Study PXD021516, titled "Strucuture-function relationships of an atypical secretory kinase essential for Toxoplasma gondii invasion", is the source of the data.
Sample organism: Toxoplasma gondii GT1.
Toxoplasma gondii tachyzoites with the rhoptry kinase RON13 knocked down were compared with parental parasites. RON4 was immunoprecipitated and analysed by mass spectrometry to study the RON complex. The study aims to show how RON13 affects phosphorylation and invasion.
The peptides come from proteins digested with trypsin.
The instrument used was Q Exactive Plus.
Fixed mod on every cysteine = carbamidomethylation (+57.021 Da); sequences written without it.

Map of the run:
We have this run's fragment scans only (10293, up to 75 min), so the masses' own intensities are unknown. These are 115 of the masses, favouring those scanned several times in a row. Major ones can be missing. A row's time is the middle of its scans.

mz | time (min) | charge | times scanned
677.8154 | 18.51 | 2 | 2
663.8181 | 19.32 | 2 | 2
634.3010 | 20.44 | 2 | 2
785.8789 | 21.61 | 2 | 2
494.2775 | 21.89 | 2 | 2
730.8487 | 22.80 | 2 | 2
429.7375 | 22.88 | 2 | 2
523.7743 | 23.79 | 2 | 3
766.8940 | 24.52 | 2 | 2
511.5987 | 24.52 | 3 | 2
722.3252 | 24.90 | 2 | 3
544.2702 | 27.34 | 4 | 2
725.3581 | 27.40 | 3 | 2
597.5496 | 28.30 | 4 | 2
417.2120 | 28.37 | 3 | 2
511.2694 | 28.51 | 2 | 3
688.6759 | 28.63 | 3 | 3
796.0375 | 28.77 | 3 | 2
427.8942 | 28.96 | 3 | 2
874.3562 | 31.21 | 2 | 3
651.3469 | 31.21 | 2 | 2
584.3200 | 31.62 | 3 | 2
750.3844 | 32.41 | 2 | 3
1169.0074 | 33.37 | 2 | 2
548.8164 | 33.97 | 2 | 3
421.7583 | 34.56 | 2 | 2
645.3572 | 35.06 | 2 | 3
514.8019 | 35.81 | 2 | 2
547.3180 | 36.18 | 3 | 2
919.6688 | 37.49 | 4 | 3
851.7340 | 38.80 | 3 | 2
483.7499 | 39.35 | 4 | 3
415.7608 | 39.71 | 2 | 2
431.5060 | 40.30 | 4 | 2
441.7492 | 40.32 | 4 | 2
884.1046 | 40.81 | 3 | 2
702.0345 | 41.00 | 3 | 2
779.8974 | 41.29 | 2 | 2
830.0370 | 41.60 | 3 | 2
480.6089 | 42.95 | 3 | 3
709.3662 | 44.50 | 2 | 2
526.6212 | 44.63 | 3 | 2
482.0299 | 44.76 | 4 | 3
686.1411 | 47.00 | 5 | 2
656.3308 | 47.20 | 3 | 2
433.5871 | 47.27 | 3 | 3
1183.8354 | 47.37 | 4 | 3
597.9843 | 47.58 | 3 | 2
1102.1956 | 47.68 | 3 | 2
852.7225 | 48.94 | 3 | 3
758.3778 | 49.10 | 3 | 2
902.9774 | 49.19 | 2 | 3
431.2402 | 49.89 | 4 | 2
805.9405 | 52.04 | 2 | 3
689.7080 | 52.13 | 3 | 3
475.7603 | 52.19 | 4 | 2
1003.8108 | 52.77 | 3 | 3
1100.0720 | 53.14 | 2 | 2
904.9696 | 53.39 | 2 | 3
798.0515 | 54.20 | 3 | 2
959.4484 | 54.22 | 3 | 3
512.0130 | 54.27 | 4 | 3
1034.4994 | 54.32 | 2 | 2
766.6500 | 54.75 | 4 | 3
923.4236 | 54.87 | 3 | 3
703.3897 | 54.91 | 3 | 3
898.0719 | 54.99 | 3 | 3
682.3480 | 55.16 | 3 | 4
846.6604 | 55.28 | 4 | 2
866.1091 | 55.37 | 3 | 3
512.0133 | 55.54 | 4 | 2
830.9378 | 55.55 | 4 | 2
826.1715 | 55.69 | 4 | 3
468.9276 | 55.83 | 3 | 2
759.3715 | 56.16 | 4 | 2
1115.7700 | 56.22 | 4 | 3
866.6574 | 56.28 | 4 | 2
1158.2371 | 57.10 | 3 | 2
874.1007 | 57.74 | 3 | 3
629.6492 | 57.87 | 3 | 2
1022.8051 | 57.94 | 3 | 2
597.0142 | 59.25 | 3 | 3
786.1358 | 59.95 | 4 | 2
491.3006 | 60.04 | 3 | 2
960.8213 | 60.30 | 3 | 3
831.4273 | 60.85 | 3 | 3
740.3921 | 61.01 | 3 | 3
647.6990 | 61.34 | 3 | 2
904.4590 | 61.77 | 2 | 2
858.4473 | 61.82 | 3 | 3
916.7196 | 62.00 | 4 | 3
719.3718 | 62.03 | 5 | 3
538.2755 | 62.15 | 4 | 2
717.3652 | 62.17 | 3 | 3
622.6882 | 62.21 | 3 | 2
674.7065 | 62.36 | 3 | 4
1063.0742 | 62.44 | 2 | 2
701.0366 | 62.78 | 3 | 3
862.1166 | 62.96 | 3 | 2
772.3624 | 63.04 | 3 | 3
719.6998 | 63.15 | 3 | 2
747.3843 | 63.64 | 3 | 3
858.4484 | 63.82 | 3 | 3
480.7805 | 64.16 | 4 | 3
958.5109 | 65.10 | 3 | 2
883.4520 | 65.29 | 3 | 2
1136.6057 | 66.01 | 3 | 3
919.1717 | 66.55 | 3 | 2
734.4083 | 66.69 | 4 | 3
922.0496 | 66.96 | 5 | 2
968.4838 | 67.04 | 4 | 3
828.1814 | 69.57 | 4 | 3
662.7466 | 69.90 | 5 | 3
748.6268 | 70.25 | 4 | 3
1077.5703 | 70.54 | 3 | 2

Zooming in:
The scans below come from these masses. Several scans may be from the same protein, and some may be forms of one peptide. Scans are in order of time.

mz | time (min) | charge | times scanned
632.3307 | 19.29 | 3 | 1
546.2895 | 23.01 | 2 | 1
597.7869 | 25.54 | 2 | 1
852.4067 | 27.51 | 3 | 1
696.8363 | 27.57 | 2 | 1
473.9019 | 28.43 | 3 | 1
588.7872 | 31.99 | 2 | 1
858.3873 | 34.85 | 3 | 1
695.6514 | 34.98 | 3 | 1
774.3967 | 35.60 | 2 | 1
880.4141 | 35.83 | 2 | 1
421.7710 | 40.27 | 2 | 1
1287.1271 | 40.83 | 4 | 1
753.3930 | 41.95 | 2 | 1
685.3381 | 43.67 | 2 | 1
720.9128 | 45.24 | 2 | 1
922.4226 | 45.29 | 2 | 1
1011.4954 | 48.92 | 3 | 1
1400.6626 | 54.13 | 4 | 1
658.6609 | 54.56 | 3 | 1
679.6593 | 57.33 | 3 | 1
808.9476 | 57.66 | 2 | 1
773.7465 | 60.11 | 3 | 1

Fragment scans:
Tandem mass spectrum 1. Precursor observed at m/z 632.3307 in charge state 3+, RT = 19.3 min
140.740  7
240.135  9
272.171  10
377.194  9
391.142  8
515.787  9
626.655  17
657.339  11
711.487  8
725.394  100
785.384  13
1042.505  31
Rank 1: RPSSAASQQEKPQEVPR
Estimated confidence: fairly confident, 90%
Protein: Regulator of chromosome condensation RCC1 (TGGT1_213900, S7UNK6)
Assigned peaks:
y2: 272.171
y6: 725.394
b7: 657.339
b8: 785.384
b10: 1042.505
parent-17^3+: 626.655

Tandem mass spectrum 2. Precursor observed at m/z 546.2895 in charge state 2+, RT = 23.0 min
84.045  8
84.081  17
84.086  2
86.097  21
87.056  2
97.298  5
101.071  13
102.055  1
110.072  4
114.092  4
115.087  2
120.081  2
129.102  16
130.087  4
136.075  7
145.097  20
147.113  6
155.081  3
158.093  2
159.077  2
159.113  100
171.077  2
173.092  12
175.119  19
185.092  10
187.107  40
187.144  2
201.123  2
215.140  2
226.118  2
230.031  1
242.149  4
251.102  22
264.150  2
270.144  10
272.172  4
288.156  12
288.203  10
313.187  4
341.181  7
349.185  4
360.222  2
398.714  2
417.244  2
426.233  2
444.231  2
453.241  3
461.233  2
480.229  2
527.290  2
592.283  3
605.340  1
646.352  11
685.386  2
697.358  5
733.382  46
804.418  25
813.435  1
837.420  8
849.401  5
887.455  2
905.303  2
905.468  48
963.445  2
Rank 1: SVTASTQELR
Estimated confidence: confident, 99%
Protein: Transportin-3 (TGGT1_264830, S7UFS6)
Assigned peaks:
y1: 175.119
y2: 288.203
y3: 417.244
y5: 646.352
y6: 733.382
y7: 804.418
y8: 905.468
y8^2+: 453.241
b2: 187.107
b3: 288.156
y1-17: 158.093
y4-18: 527.290
y8-18: 887.455
y8-18^2+: 444.231
b3-18: 270.144
b4-18: 341.181
a2: 159.113
int. TA-28: 145.097
int. TA-18: 155.081
int. AS: 159.077
int. TA: 173.092
int. VT: 201.123
Imm-E-18: 84.045
Imm-L/I: 86.097
Imm-Q: 101.071
Imm-E: 102.055

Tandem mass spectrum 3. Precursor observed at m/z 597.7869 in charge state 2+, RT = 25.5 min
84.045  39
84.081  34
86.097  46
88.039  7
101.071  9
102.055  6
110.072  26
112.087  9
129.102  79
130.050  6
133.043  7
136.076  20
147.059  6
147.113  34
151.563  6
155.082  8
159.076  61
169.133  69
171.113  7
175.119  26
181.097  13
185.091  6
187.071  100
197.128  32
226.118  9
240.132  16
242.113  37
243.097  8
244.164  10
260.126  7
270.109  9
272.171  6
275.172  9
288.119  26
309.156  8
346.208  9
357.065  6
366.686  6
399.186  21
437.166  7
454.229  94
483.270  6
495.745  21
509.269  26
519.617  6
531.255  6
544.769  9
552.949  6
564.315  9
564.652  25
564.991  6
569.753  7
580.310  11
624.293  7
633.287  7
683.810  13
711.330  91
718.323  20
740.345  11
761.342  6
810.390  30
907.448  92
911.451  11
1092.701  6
Rank 1: DATPVSDYAQK
Estimated confidence: confident, 99%
Protein: cysteine--tRNA ligase (TGGT1_299810, S7UGP2)
Assigned peaks:
y1: 147.113
y2: 275.172
y3: 346.208
y4: 509.269
y5: 624.293
y6: 711.330
y8: 907.448
y8^2+: 454.229
b2: 187.071
b3: 288.119
y1-18: 129.102
y9-18^2+: 495.745
b3-18: 270.109
a1: 88.039
a2: 159.076
a3: 260.126
int. PV-28: 169.133
int. PV: 197.128
int. PVSD: 399.186
int. SDYA: 437.166
int. PVSDYA: 633.287
Imm-Q-17: 84.045
Imm-K-17: 84.081
Imm-Q: 101.071
Imm-Y: 136.076

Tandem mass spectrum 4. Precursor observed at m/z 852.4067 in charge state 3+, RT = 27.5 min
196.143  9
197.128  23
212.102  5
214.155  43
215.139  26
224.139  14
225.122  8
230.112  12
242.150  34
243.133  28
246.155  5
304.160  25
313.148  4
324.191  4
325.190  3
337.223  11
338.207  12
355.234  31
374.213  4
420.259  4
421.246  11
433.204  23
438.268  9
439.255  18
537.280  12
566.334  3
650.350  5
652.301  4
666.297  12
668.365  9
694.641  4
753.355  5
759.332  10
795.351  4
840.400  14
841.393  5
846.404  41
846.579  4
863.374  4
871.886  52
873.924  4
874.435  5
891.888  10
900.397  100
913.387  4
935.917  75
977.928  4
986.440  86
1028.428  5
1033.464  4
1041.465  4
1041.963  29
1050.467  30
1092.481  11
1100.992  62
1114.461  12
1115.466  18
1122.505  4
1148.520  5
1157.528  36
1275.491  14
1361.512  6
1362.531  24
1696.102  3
Rank 1: QLLTQTAGPGAGEQAGAGNREDEER
Estimated confidence: fairly confident, 90%
Protein: Transportin-3 (TGGT1_264830, S7UFS6)
Assigned peaks:
y2: 304.160
y3: 433.204
y12^2+: 666.297
y14^2+: 759.332
y17^2+: 871.886
y18^2+: 900.397
y19^2+: 935.917
y20^2+: 986.440
y21^2+: 1050.467
y22^2+: 1100.992
y23^2+: 1157.528
b2: 242.150
b3: 355.234
y10-17: 1115.466
y17-17^2+: 863.374
y18-17^2+: 891.888
y20-17^2+: 977.928
y21-18^2+: 1041.465
y21-17^2+: 1041.963
y22-17^2+: 1092.481
y23-18^2+: 1148.520
b2-18: 224.139
b2-17: 225.122
b3-18: 337.223
b3-17: 338.207
b4-18: 438.268
b4-17: 439.255
b5-18: 566.334
b6-17: 668.365
a2: 214.155
parent-18^3+: 846.404
int. LT-18: 197.128
int. GPG: 212.102
int. LT: 215.139
int. TQ: 230.112
Probably mixed in: ELVSCSNCTDYQAR (2+), giving b2 243.133, y2 246.155, y3 374.213, y4 537.280, y5 652.301, y6 753.355, y7 913.387, y9 1114.461, y11 1361.512

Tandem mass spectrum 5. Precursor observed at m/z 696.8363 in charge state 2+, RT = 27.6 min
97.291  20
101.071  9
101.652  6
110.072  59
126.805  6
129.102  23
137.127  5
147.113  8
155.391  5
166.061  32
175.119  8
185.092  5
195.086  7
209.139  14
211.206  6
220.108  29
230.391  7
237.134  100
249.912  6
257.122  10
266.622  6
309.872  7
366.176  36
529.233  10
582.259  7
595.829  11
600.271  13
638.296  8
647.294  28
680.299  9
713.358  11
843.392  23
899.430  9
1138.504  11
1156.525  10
Rank 1: VHEQWLASQGHT
Estimated confidence: confident, 99%
Protein: cysteine--tRNA ligase (TGGT1_299810, S7UGP2)
Assigned peaks:
y2: 257.122
y5: 529.233
y6: 600.271
y7: 713.358
y8: 899.430
y10: 1156.525
y11^2+: 647.294
b2: 237.134
b3: 366.176
b5: 680.299
y6-18: 582.259
y10-18: 1138.504
y11-18^2+: 638.296
a2: 209.139
int. GH: 195.086
Imm-Q: 101.071
Imm-H: 110.072

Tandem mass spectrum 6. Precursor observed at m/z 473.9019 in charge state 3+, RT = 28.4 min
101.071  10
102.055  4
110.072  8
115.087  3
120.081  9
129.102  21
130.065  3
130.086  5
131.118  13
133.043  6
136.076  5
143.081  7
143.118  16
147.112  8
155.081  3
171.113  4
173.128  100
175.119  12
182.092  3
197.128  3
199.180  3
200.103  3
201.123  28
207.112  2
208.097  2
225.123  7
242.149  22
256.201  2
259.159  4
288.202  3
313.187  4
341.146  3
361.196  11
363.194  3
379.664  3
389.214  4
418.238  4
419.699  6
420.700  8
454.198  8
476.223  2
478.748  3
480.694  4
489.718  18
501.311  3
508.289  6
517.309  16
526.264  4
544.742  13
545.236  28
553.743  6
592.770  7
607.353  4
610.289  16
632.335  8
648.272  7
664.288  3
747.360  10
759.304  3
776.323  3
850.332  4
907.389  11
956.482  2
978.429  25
Rank 1: SLLQACDDVRDK
Estimated confidence: confident, 99%
Protein: cysteine--tRNA ligase (TGGT1_299810, S7UGP2)
Assigned peaks:
y1: 147.112
y3: 418.238
y4: 517.309
y4^2+: 259.159
y5: 632.335
y6: 747.360
y7: 907.389
y7^2+: 454.198
y8: 978.429
y8^2+: 489.718
y9^2+: 553.743
y10^2+: 610.289
b2: 201.123
y1-18: 129.102
y1-17: 130.086
y9-18^2+: 544.742
y9-17^2+: 545.236
a2: 173.128
int. QA: 200.103
int. LQ: 242.149
int. LQA: 313.187
Imm-Q: 101.071
Imm-C(cam): 133.043

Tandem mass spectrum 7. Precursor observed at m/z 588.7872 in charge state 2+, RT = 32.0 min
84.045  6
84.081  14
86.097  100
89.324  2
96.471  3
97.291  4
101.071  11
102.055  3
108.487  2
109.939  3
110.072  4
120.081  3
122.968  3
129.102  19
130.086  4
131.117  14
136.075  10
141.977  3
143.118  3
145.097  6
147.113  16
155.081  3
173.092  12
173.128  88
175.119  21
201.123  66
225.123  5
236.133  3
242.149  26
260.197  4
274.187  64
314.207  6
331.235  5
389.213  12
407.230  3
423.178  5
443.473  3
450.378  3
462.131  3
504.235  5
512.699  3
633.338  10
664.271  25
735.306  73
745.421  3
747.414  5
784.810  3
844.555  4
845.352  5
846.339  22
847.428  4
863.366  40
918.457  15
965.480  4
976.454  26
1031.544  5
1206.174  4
Relative to scan 6, this peptide measures about 243.12 Da lighter. The peaks in common include that scan's b2. Shifted by that mass: scan 6's y3 to 175.119 (y1 here), y4 to 274.187 (y2 here), y5 to 389.213 (y3 here), y7 to 664.271 (y5 here), y8 to 735.306 (y6 here).
Rank 1: SLLQACDDVR
Estimated confidence: confident, 99%
Protein: cysteine--tRNA ligase (TGGT1_299810, S7UGP2)
Assigned peaks:
y1: 175.119
y2: 274.187
y3: 389.213
y5: 664.271
y6: 735.306
y7: 863.366
y8: 976.454
b2: 201.123
b3: 314.207
y7-18: 845.352
y7-17: 846.339
y7-18^2+: 423.178
a2: 173.128
int. LQ: 242.149
int. ACDD: 462.131
Imm-Q-17: 84.045
Imm-L/I: 86.097
Imm-Q: 101.071

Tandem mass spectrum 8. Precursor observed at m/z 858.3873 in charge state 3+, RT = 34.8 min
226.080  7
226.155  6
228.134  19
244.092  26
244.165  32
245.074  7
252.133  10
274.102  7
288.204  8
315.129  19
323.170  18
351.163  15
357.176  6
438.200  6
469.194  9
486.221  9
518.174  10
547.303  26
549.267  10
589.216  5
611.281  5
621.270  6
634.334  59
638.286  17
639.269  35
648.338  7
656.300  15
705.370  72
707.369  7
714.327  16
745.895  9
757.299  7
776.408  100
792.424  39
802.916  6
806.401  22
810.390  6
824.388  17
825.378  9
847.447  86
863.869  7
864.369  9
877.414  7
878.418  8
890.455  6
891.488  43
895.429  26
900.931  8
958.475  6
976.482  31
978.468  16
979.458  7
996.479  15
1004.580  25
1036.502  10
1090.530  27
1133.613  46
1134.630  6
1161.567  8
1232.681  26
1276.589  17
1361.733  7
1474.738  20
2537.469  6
Rank 1: QPAASNSPAATGDEDANEAAASCVLR
Estimated confidence: confident, 99%
Protein: Transportin-3 (TGGT1_264830, S7UFS6)
Assigned peaks:
y2: 288.204
y4: 547.303
y5: 634.334
y6: 705.370
y7: 776.408
y8: 847.447
y9: 976.482
y10: 1090.530
y11: 1161.567
y12: 1276.589
b7: 656.300
b9: 824.388
b10: 895.429
b11: 996.479
y9-18: 958.475
b4-17: 351.163
b5-17: 438.200
b7-18: 638.286
b7-17: 639.269
b10-18: 877.414
b11-18: 978.468
b11-17: 979.458
int. NE-18: 226.080
int. NE: 244.092
int. DE: 245.074
int. TGD: 274.102
int. ANE: 315.129
b10-18 13C: 878.418

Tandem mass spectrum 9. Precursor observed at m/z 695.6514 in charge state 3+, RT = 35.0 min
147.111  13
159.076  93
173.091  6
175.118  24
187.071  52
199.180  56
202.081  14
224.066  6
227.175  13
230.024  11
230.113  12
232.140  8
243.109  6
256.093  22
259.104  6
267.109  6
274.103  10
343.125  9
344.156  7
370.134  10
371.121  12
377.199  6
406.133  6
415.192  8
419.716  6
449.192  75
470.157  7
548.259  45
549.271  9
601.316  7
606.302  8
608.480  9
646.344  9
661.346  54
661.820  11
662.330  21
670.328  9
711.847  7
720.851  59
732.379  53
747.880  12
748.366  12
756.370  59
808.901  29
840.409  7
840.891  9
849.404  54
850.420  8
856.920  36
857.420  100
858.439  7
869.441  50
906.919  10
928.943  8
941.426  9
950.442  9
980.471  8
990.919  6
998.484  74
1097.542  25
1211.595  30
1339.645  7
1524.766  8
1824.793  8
Rank 1: DASNGEATQNVEHALVGCGR
Estimated confidence: confident, 99%
Protein: Regulator of chromosome condensation RCC1 (TGGT1_213900, S7UNK6)
Assigned peaks:
y1: 175.118
y2: 232.140
y4: 449.192
y5: 548.259
y6: 661.346
y7: 732.379
y8: 869.441
y9: 998.484
y10: 1097.542
y10^2+: 549.271
y11: 1211.595
y11^2+: 606.302
y12: 1339.645
y12^2+: 670.328
y13^2+: 720.851
y14^2+: 756.370
y16^2+: 849.404
b2: 187.071
b3: 274.103
y9-18: 980.471
y12-17^2+: 661.820
y13-18^2+: 711.847
y16-18^2+: 840.409
y16-17^2+: 840.891
y18-17^2+: 941.426
b3-18: 256.093
b4-18: 370.134
b4-17: 371.121
a2: 159.076
int. AT: 173.091
int. SN: 202.081
int. TQ: 230.113
int. QN: 243.109
int. SNG: 259.104
int. EH: 267.109
int. TQN: 344.156
int. ATQN: 415.192

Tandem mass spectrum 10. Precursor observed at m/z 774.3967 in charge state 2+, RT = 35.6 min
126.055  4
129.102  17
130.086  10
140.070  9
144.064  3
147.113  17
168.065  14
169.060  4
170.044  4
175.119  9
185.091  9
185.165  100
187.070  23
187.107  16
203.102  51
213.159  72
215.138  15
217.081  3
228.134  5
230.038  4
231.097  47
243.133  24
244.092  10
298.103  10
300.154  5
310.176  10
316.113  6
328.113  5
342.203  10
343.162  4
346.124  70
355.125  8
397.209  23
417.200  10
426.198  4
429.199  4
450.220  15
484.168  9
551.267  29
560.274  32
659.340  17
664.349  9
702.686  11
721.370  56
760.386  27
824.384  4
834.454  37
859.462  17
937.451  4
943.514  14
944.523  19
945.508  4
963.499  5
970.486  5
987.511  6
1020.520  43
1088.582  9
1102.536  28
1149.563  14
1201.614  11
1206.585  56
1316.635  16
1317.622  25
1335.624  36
Rank 1: VLEGEGELGLTSSEK
Estimated confidence: confident, 99%
Protein: cysteine--tRNA ligase (TGGT1_299810, S7UGP2)
Assigned peaks:
y1: 147.113
y4: 450.220
y5: 551.267
y6: 664.349
y7: 721.370
y8: 834.454
y9: 963.499
y10: 1020.520
y11: 1149.563
y12: 1206.585
y13: 1335.624
b2: 213.159
b3: 342.203
y1-18: 129.102
y1-17: 130.086
y13-18: 1317.622
a2: 185.165
int. EG-18: 169.060
int. EG: 187.070
int. LT: 215.138
int. SE: 217.081
int. LE: 243.133
int. GEG: 244.092
int. EGE-18: 298.103
int. LEG: 300.154
int. EGE: 316.113
int. LEGE: 429.199

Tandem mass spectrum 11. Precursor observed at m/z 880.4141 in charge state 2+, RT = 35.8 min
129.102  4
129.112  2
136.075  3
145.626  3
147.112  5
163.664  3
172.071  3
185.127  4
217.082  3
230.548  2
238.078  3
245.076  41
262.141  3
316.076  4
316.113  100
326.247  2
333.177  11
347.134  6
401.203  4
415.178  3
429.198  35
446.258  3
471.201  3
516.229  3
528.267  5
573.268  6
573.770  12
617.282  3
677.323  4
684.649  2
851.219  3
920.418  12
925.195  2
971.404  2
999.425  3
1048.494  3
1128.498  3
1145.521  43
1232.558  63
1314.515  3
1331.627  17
Rank 1: DEALVSPQGGECALADK
Estimated confidence: confident, 99%
Protein: Regulator of chromosome condensation RCC1 (TGGT1_213900, S7UNK6)
Assigned peaks:
y1: 147.112
y2: 262.141
y3: 333.177
y4: 446.258
y6: 677.323
y9: 920.418
y10: 1048.494
y11: 1145.521
y11^2+: 573.268
y12: 1232.558
y13: 1331.627
b2: 245.076
b3: 316.113
b4: 429.198
b5: 528.267
y1-18: 129.102
y10-17^2+: 516.229
y11-17: 1128.498
a2: 217.082
a4: 401.203
int. AL: 185.127

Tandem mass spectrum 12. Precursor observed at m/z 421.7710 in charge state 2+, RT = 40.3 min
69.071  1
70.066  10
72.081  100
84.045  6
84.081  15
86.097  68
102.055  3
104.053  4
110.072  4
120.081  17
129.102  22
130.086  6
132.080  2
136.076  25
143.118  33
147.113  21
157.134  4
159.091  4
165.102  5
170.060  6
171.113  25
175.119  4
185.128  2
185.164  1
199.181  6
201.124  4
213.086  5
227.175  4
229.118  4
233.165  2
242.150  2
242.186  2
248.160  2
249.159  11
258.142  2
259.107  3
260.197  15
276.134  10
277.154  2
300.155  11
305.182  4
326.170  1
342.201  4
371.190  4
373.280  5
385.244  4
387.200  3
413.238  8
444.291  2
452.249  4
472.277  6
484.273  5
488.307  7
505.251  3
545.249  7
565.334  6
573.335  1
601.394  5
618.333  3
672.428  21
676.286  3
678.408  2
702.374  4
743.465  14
Rank 1: VAAIDLLK
Estimated confidence: confident, 99%
Protein: Transportin-3 (TGGT1_264830, S7UFS6)
Assigned peaks:
y1: 147.113
y2: 260.197
y3: 373.280
y4: 488.307
y5: 601.394
y6: 672.428
y7: 743.465
b2: 171.113
b3: 242.150
y1-18: 129.102
y1-17: 130.086
y2-18: 242.186
b5-18: 452.249
b6-18: 565.334
a2: 143.118
int. AI-28: 157.134
int. AI: 185.128
int. LL-28: 199.181
int. ID-28: 201.124
int. LL: 227.175
int. ID: 229.118
int. AID: 300.155
int. IDL: 342.201
int. AAID: 371.190
int. AIDL: 413.238
Imm-V: 72.081
Imm-K-17: 84.081
Imm-L/I: 86.097

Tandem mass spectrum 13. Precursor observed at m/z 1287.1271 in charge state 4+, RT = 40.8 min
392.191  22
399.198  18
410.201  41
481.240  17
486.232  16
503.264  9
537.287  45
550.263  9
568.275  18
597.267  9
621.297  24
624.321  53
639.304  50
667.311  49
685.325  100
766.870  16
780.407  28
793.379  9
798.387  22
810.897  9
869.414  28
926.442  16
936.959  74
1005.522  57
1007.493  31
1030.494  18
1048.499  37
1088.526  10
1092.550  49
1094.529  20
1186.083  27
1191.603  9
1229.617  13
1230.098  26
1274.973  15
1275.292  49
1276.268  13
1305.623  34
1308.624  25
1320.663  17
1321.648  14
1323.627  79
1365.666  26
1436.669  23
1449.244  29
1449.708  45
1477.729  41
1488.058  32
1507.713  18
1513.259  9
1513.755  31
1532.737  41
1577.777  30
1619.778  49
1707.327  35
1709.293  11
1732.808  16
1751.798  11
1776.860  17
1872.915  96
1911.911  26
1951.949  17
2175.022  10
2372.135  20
Rank 1: no reliable match

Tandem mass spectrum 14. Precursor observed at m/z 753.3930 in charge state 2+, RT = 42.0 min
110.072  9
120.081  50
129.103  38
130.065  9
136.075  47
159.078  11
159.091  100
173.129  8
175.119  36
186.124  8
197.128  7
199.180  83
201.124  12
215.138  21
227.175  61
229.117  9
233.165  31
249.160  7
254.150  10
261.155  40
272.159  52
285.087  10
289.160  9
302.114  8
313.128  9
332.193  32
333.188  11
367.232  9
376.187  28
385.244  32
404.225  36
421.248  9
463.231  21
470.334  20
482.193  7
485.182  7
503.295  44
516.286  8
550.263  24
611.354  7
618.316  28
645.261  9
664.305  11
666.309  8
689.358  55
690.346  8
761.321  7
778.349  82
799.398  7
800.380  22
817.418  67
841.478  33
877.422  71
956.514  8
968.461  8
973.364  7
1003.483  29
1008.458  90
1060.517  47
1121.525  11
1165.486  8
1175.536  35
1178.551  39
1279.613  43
Rank 1: LLTGLMVNNSMAGGK
Estimated confidence: confident, 99%
Protein: cysteine--tRNA ligase (TGGT1_299810, S7UGP2)
Assigned peaks:
y3: 261.155
y4: 332.193
y5: 463.231
y6: 550.263
y7: 664.305
y8: 778.349
y9: 877.422
y10: 1008.458
y12: 1178.551
y13: 1279.613
b2: 227.175
b4: 385.244
b9: 956.514
y1-18: 129.103
y2-18: 186.124
y8-17: 761.321
b4-18: 367.232
b6-18: 611.354
a2: 199.180
int. LTG-18: 254.150
int. LTG: 272.159

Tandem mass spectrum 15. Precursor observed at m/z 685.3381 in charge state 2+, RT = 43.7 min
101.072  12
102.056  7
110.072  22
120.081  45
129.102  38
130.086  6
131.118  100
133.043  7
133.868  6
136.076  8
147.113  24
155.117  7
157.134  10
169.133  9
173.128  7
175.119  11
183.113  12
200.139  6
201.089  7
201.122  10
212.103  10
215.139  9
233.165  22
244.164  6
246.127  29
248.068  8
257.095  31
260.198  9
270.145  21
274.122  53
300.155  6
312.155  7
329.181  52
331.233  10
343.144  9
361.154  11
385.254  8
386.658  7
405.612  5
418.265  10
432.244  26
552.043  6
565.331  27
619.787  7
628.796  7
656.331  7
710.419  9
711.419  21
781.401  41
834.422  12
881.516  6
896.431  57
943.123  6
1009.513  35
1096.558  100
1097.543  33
Rank 1: LCSLDTDFSALK
Estimated confidence: confident, 99%
Protein: Transportin-3 (TGGT1_264830, S7UFS6)
Assigned peaks:
y1: 147.113
y2: 260.198
y3: 331.233
y4: 418.265
y5: 565.331
y7: 781.401
y8: 896.431
y9: 1009.513
y10: 1096.558
y11^2+: 628.796
b2: 274.122
b3: 361.154
y1-18: 129.102
y1-17: 130.086
y11-18^2+: 619.787
b3-18: 343.144
a2: 246.127
int. SL-28: 173.128
int. SL-18: 183.113
int. SL: 201.122
int. CS: 248.068
Imm-F: 120.081
Imm-C(cam): 133.043

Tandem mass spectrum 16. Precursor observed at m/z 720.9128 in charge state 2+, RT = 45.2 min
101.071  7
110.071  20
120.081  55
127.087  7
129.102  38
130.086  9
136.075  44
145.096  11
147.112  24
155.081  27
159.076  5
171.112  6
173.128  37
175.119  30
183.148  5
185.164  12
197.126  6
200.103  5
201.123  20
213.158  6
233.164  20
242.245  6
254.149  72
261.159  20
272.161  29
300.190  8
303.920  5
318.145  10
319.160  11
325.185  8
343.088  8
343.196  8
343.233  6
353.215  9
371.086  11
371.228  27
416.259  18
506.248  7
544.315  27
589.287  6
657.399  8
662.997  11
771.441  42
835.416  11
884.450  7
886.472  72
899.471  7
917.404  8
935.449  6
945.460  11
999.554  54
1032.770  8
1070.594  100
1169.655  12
Rank 1: ASLVAIDNLQQLR
Estimated confidence: confident, 99%
Protein: Transportin-3 (TGGT1_264830, S7UFS6)
Assigned peaks:
y1: 175.119
y3: 416.259
y4: 544.315
y5: 657.399
y6: 771.441
y7: 886.472
y8: 999.554
y9: 1070.594
y10: 1169.655
b2: 159.076
b3: 272.161
b4: 371.228
b3-18: 254.149
b4-18: 353.215
a4: 343.233
int. VA: 171.112
int. SL-28: 173.128
int. LV-28: 185.164
int. SL: 201.123
int. LV: 213.158
int. SLV: 300.190
Imm-Q: 101.071

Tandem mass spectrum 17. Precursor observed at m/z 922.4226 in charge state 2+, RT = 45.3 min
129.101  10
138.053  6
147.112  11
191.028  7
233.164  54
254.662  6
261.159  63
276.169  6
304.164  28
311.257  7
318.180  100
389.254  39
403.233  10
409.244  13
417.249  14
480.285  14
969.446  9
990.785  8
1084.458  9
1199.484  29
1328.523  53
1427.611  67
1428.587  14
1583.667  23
Rank 1: IFGVVEDDEDNMAYVK
Estimated confidence: confident, 99%
Protein: cysteine--tRNA ligase (TGGT1_299810, S7UGP2)
Assigned peaks:
y1: 147.112
y3: 409.244
y4: 480.285
y8: 969.446
y9: 1084.458
y10: 1199.484
y11: 1328.523
y12: 1427.611
y14: 1583.667
b2: 261.159
b3: 318.180
b4: 417.249
y1-18: 129.101
a2: 233.164
a4: 389.254
int. FGV: 304.164
int. FGVV: 403.233

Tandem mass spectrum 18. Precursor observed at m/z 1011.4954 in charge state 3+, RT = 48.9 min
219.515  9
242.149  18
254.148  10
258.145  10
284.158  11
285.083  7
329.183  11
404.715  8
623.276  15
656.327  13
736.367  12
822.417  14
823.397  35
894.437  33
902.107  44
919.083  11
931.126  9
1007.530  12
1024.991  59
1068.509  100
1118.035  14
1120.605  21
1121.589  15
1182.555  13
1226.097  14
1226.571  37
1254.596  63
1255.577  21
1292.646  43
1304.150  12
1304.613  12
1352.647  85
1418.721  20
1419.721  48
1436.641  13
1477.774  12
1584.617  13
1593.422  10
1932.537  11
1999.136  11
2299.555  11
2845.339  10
Rank 1: VAASPVGSEVSPSEEEGKGDLLASLSETMR
Estimated confidence: confident, 99%
Protein: cysteine--tRNA ligase (TGGT1_299810, S7UGP2)
Assigned peaks:
y5: 623.276
y6: 736.367
y7: 823.397
y8: 894.437
y9: 1007.530
y10: 1120.605
y12: 1292.646
y14: 1477.774
y19^2+: 1024.991
y20^2+: 1068.509
y21^2+: 1118.035
y22^2+: 1182.555
y23^2+: 1226.097
y24^2+: 1254.596
y25^2+: 1304.150
y26^2+: 1352.647
b3: 242.149
b4: 329.183
y28-17: 2845.339
b27-18^2+: 1304.613
int. PVG: 254.148

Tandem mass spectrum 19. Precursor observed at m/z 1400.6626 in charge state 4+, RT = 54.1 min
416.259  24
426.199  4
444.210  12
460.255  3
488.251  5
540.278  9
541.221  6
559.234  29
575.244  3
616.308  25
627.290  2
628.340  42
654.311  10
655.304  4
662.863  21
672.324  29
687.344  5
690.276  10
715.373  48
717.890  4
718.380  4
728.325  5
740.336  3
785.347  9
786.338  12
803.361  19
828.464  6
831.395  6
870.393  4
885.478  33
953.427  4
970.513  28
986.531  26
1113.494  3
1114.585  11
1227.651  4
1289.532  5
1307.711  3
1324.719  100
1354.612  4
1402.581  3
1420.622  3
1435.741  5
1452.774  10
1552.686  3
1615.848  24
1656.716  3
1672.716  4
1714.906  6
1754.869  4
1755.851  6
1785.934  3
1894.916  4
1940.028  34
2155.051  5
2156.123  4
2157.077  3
Rank 1: not identified

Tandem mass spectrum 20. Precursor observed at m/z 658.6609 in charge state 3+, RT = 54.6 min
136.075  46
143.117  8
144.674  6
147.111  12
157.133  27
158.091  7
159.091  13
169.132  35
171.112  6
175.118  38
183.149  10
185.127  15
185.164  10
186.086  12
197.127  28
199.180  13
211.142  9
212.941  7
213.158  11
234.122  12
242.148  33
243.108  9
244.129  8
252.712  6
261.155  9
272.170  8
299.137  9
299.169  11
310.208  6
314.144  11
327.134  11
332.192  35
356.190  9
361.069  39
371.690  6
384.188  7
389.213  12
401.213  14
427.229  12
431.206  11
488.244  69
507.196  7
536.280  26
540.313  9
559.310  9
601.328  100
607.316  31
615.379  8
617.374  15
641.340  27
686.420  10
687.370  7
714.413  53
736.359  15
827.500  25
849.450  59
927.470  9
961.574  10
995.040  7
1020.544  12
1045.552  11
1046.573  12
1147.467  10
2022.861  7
Rank 1: AILDCVEDCALLLSPER
Estimated confidence: fairly confident, 90%
Protein: Transportin-3 (TGGT1_264830, S7UFS6)
Assigned peaks:
y1: 175.118
y3: 401.213
y4: 488.244
y5: 601.328
y6: 714.413
y7: 827.500
b2: 185.127
b10: 1147.467
y1-17: 158.091
y3-17: 384.188
a2: 157.133
Probably mixed in: IQNAIMAANPVLEAFGNAK (3+), giving y1 147.111, b2 242.148, y3 332.192, b3 356.190, y4 389.213, b4 427.229, y5 536.280, b5 540.313, y6 607.316, y7 736.359, b9 927.470

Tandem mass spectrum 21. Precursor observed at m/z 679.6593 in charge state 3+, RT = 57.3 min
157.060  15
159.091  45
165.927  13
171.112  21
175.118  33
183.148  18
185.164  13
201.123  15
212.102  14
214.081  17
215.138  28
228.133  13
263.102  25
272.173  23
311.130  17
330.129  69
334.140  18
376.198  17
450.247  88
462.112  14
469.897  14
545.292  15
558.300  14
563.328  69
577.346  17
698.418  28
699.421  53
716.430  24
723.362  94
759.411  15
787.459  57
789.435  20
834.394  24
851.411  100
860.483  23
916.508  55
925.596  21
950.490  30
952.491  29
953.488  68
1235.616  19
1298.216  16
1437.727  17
Rank 1: GSSAAAEEVDGLVQCLGAFR
Estimated confidence: fairly confident, 90%
Protein: cysteine--tRNA ligase (TGGT1_299810, S7UGP2)
Assigned peaks:
y1: 175.118
y4: 450.247
y5: 563.328
y6: 723.362
y7: 851.411
y8: 950.490
y11: 1235.616
y3-17: 376.198
y7-17: 834.394
b3-18: 214.081
int. AEE: 330.129

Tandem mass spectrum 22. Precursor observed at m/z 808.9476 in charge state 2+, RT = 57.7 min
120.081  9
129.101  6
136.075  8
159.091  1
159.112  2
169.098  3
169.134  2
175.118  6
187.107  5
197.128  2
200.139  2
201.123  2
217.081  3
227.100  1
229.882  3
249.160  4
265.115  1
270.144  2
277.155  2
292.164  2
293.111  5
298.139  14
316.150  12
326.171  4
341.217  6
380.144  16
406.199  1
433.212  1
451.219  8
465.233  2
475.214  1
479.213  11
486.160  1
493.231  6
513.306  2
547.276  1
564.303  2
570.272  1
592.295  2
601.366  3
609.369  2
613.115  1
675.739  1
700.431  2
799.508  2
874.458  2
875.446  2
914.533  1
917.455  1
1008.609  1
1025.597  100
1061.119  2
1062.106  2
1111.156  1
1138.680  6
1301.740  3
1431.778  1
Rank 1: VSEYIPEVVALIER
Estimated confidence: confident, 99%
Protein: cysteine--tRNA ligase (TGGT1_299810, S7UGP2)
Assigned peaks:
y1: 175.118
y5: 601.366
y6: 700.431
y7: 799.508
y9: 1025.597
y9^2+: 513.306
y10: 1138.680
y11: 1301.740
b2: 187.107
b3: 316.150
b4: 479.213
b5: 592.295
b8: 917.455
b2-18: 169.098
b3-18: 298.139
a2: 159.112
a4: 451.219
a5: 564.303
int. SE: 217.081
int. PE: 227.100
int. YI-28: 249.160
int. YI: 277.155
int. EY: 293.111
int. PEV: 326.171
int. SEY: 380.144
int. EYI: 406.199
int. SEYI: 493.231
Imm-Y: 136.075

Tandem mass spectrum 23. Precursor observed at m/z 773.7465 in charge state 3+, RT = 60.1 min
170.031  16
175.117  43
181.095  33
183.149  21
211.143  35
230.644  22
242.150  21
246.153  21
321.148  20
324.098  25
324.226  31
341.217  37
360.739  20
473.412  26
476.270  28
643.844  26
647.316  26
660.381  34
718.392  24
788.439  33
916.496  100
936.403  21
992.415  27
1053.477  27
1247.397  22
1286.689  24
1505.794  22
Rank 1: YCPLLVSLSPSSVQQALMVAR
Estimated confidence: fairly confident, 90%
Protein: Transportin-3 (TGGT1_264830, S7UFS6)
Assigned peaks:
y1: 175.117
y2: 246.153
y6: 660.381
y7: 788.439
y8: 916.496
y12: 1286.689
y12^2+: 643.844
b2: 324.098
b5: 647.316
int. PL-28: 183.149
int. PL: 211.143
int. PLL: 324.226

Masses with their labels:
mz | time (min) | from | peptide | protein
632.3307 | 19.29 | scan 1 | RPSSAASQQEKPQEVPR | Regulator of chromosome condensation RCC1 (S7UNK6)
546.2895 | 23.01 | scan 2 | SVTASTQELR | Transportin-3 (S7UFS6)
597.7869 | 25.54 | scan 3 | DATPVSDYAQK | cysteine--tRNA ligase (S7UGP2)
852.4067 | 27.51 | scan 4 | QLLTQTAGPGAGEQAGAGNREDEER | Transportin-3 (S7UFS6)
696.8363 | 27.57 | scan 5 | VHEQWLASQGHT | cysteine--tRNA ligase (S7UGP2)
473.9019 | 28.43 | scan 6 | SLLQACDDVRDK | cysteine--tRNA ligase (S7UGP2)
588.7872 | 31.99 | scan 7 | SLLQACDDVR | cysteine--tRNA ligase (S7UGP2)
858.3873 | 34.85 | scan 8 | QPAASNSPAATGDEDANEAAASCVLR | Transportin-3 (S7UFS6)
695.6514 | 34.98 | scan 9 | DASNGEATQNVEHALVGCGR | Regulator of chromosome condensation RCC1 (S7UNK6)
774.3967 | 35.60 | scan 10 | VLEGEGELGLTSSEK | cysteine--tRNA ligase (S7UGP2)
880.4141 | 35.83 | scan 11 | DEALVSPQGGECALADK | Regulator of chromosome condensation RCC1 (S7UNK6)
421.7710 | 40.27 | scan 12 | VAAIDLLK | Transportin-3 (S7UFS6)
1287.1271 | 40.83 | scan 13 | no label | -
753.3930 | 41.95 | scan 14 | LLTGLMVNNSMAGGK | cysteine--tRNA ligase (S7UGP2)
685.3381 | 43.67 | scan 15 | LCSLDTDFSALK | Transportin-3 (S7UFS6)
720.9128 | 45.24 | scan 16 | ASLVAIDNLQQLR | Transportin-3 (S7UFS6)
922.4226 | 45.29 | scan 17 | IFGVVEDDEDNMAYVK | cysteine--tRNA ligase (S7UGP2)
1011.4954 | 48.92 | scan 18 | VAASPVGSEVSPSEEEGKGDLLASLSETMR | cysteine--tRNA ligase (S7UGP2)
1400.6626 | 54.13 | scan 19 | no label | -
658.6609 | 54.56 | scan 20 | AILDCVEDCALLLSPER | Transportin-3 (S7UFS6)
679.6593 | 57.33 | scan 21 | GSSAAAEEVDGLVQCLGAFR | cysteine--tRNA ligase (S7UGP2)
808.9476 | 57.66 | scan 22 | VSEYIPEVVALIER | cysteine--tRNA ligase (S7UGP2)
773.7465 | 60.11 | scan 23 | YCPLLVSLSPSSVQQALMVAR | Transportin-3 (S7UFS6)

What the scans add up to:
- Scans 1, 9 and 11: 3 peptides of Regulator of chromosome condensation RCC1 (TGGT1_213900, S7UNK6). These scans cover residues 550-566, 624-643 and 1034-1050 of its 1155 residues.
- Scans 2, 4, 8, 12, 15, 16, 20 and 23: 8 peptides of Transportin-3 (TGGT1_264830, S7UFS6). These scans cover residues 351-376, 380-389, 657-686, 729-740, 775-782, 805-829 and 1091-1111 of its 1252 residues.
- Scans 3, 5, 6, 7, 10, 14, 17, 18, 21 and 22: 10 peptides of cysteine--tRNA ligase (TGGT1_299810, S7UGP2). These scans cover residues 243-257, 360-373, 416-430, 590-600, 673-688, 691-710, 731-772 and 887-898 of its 898 residues.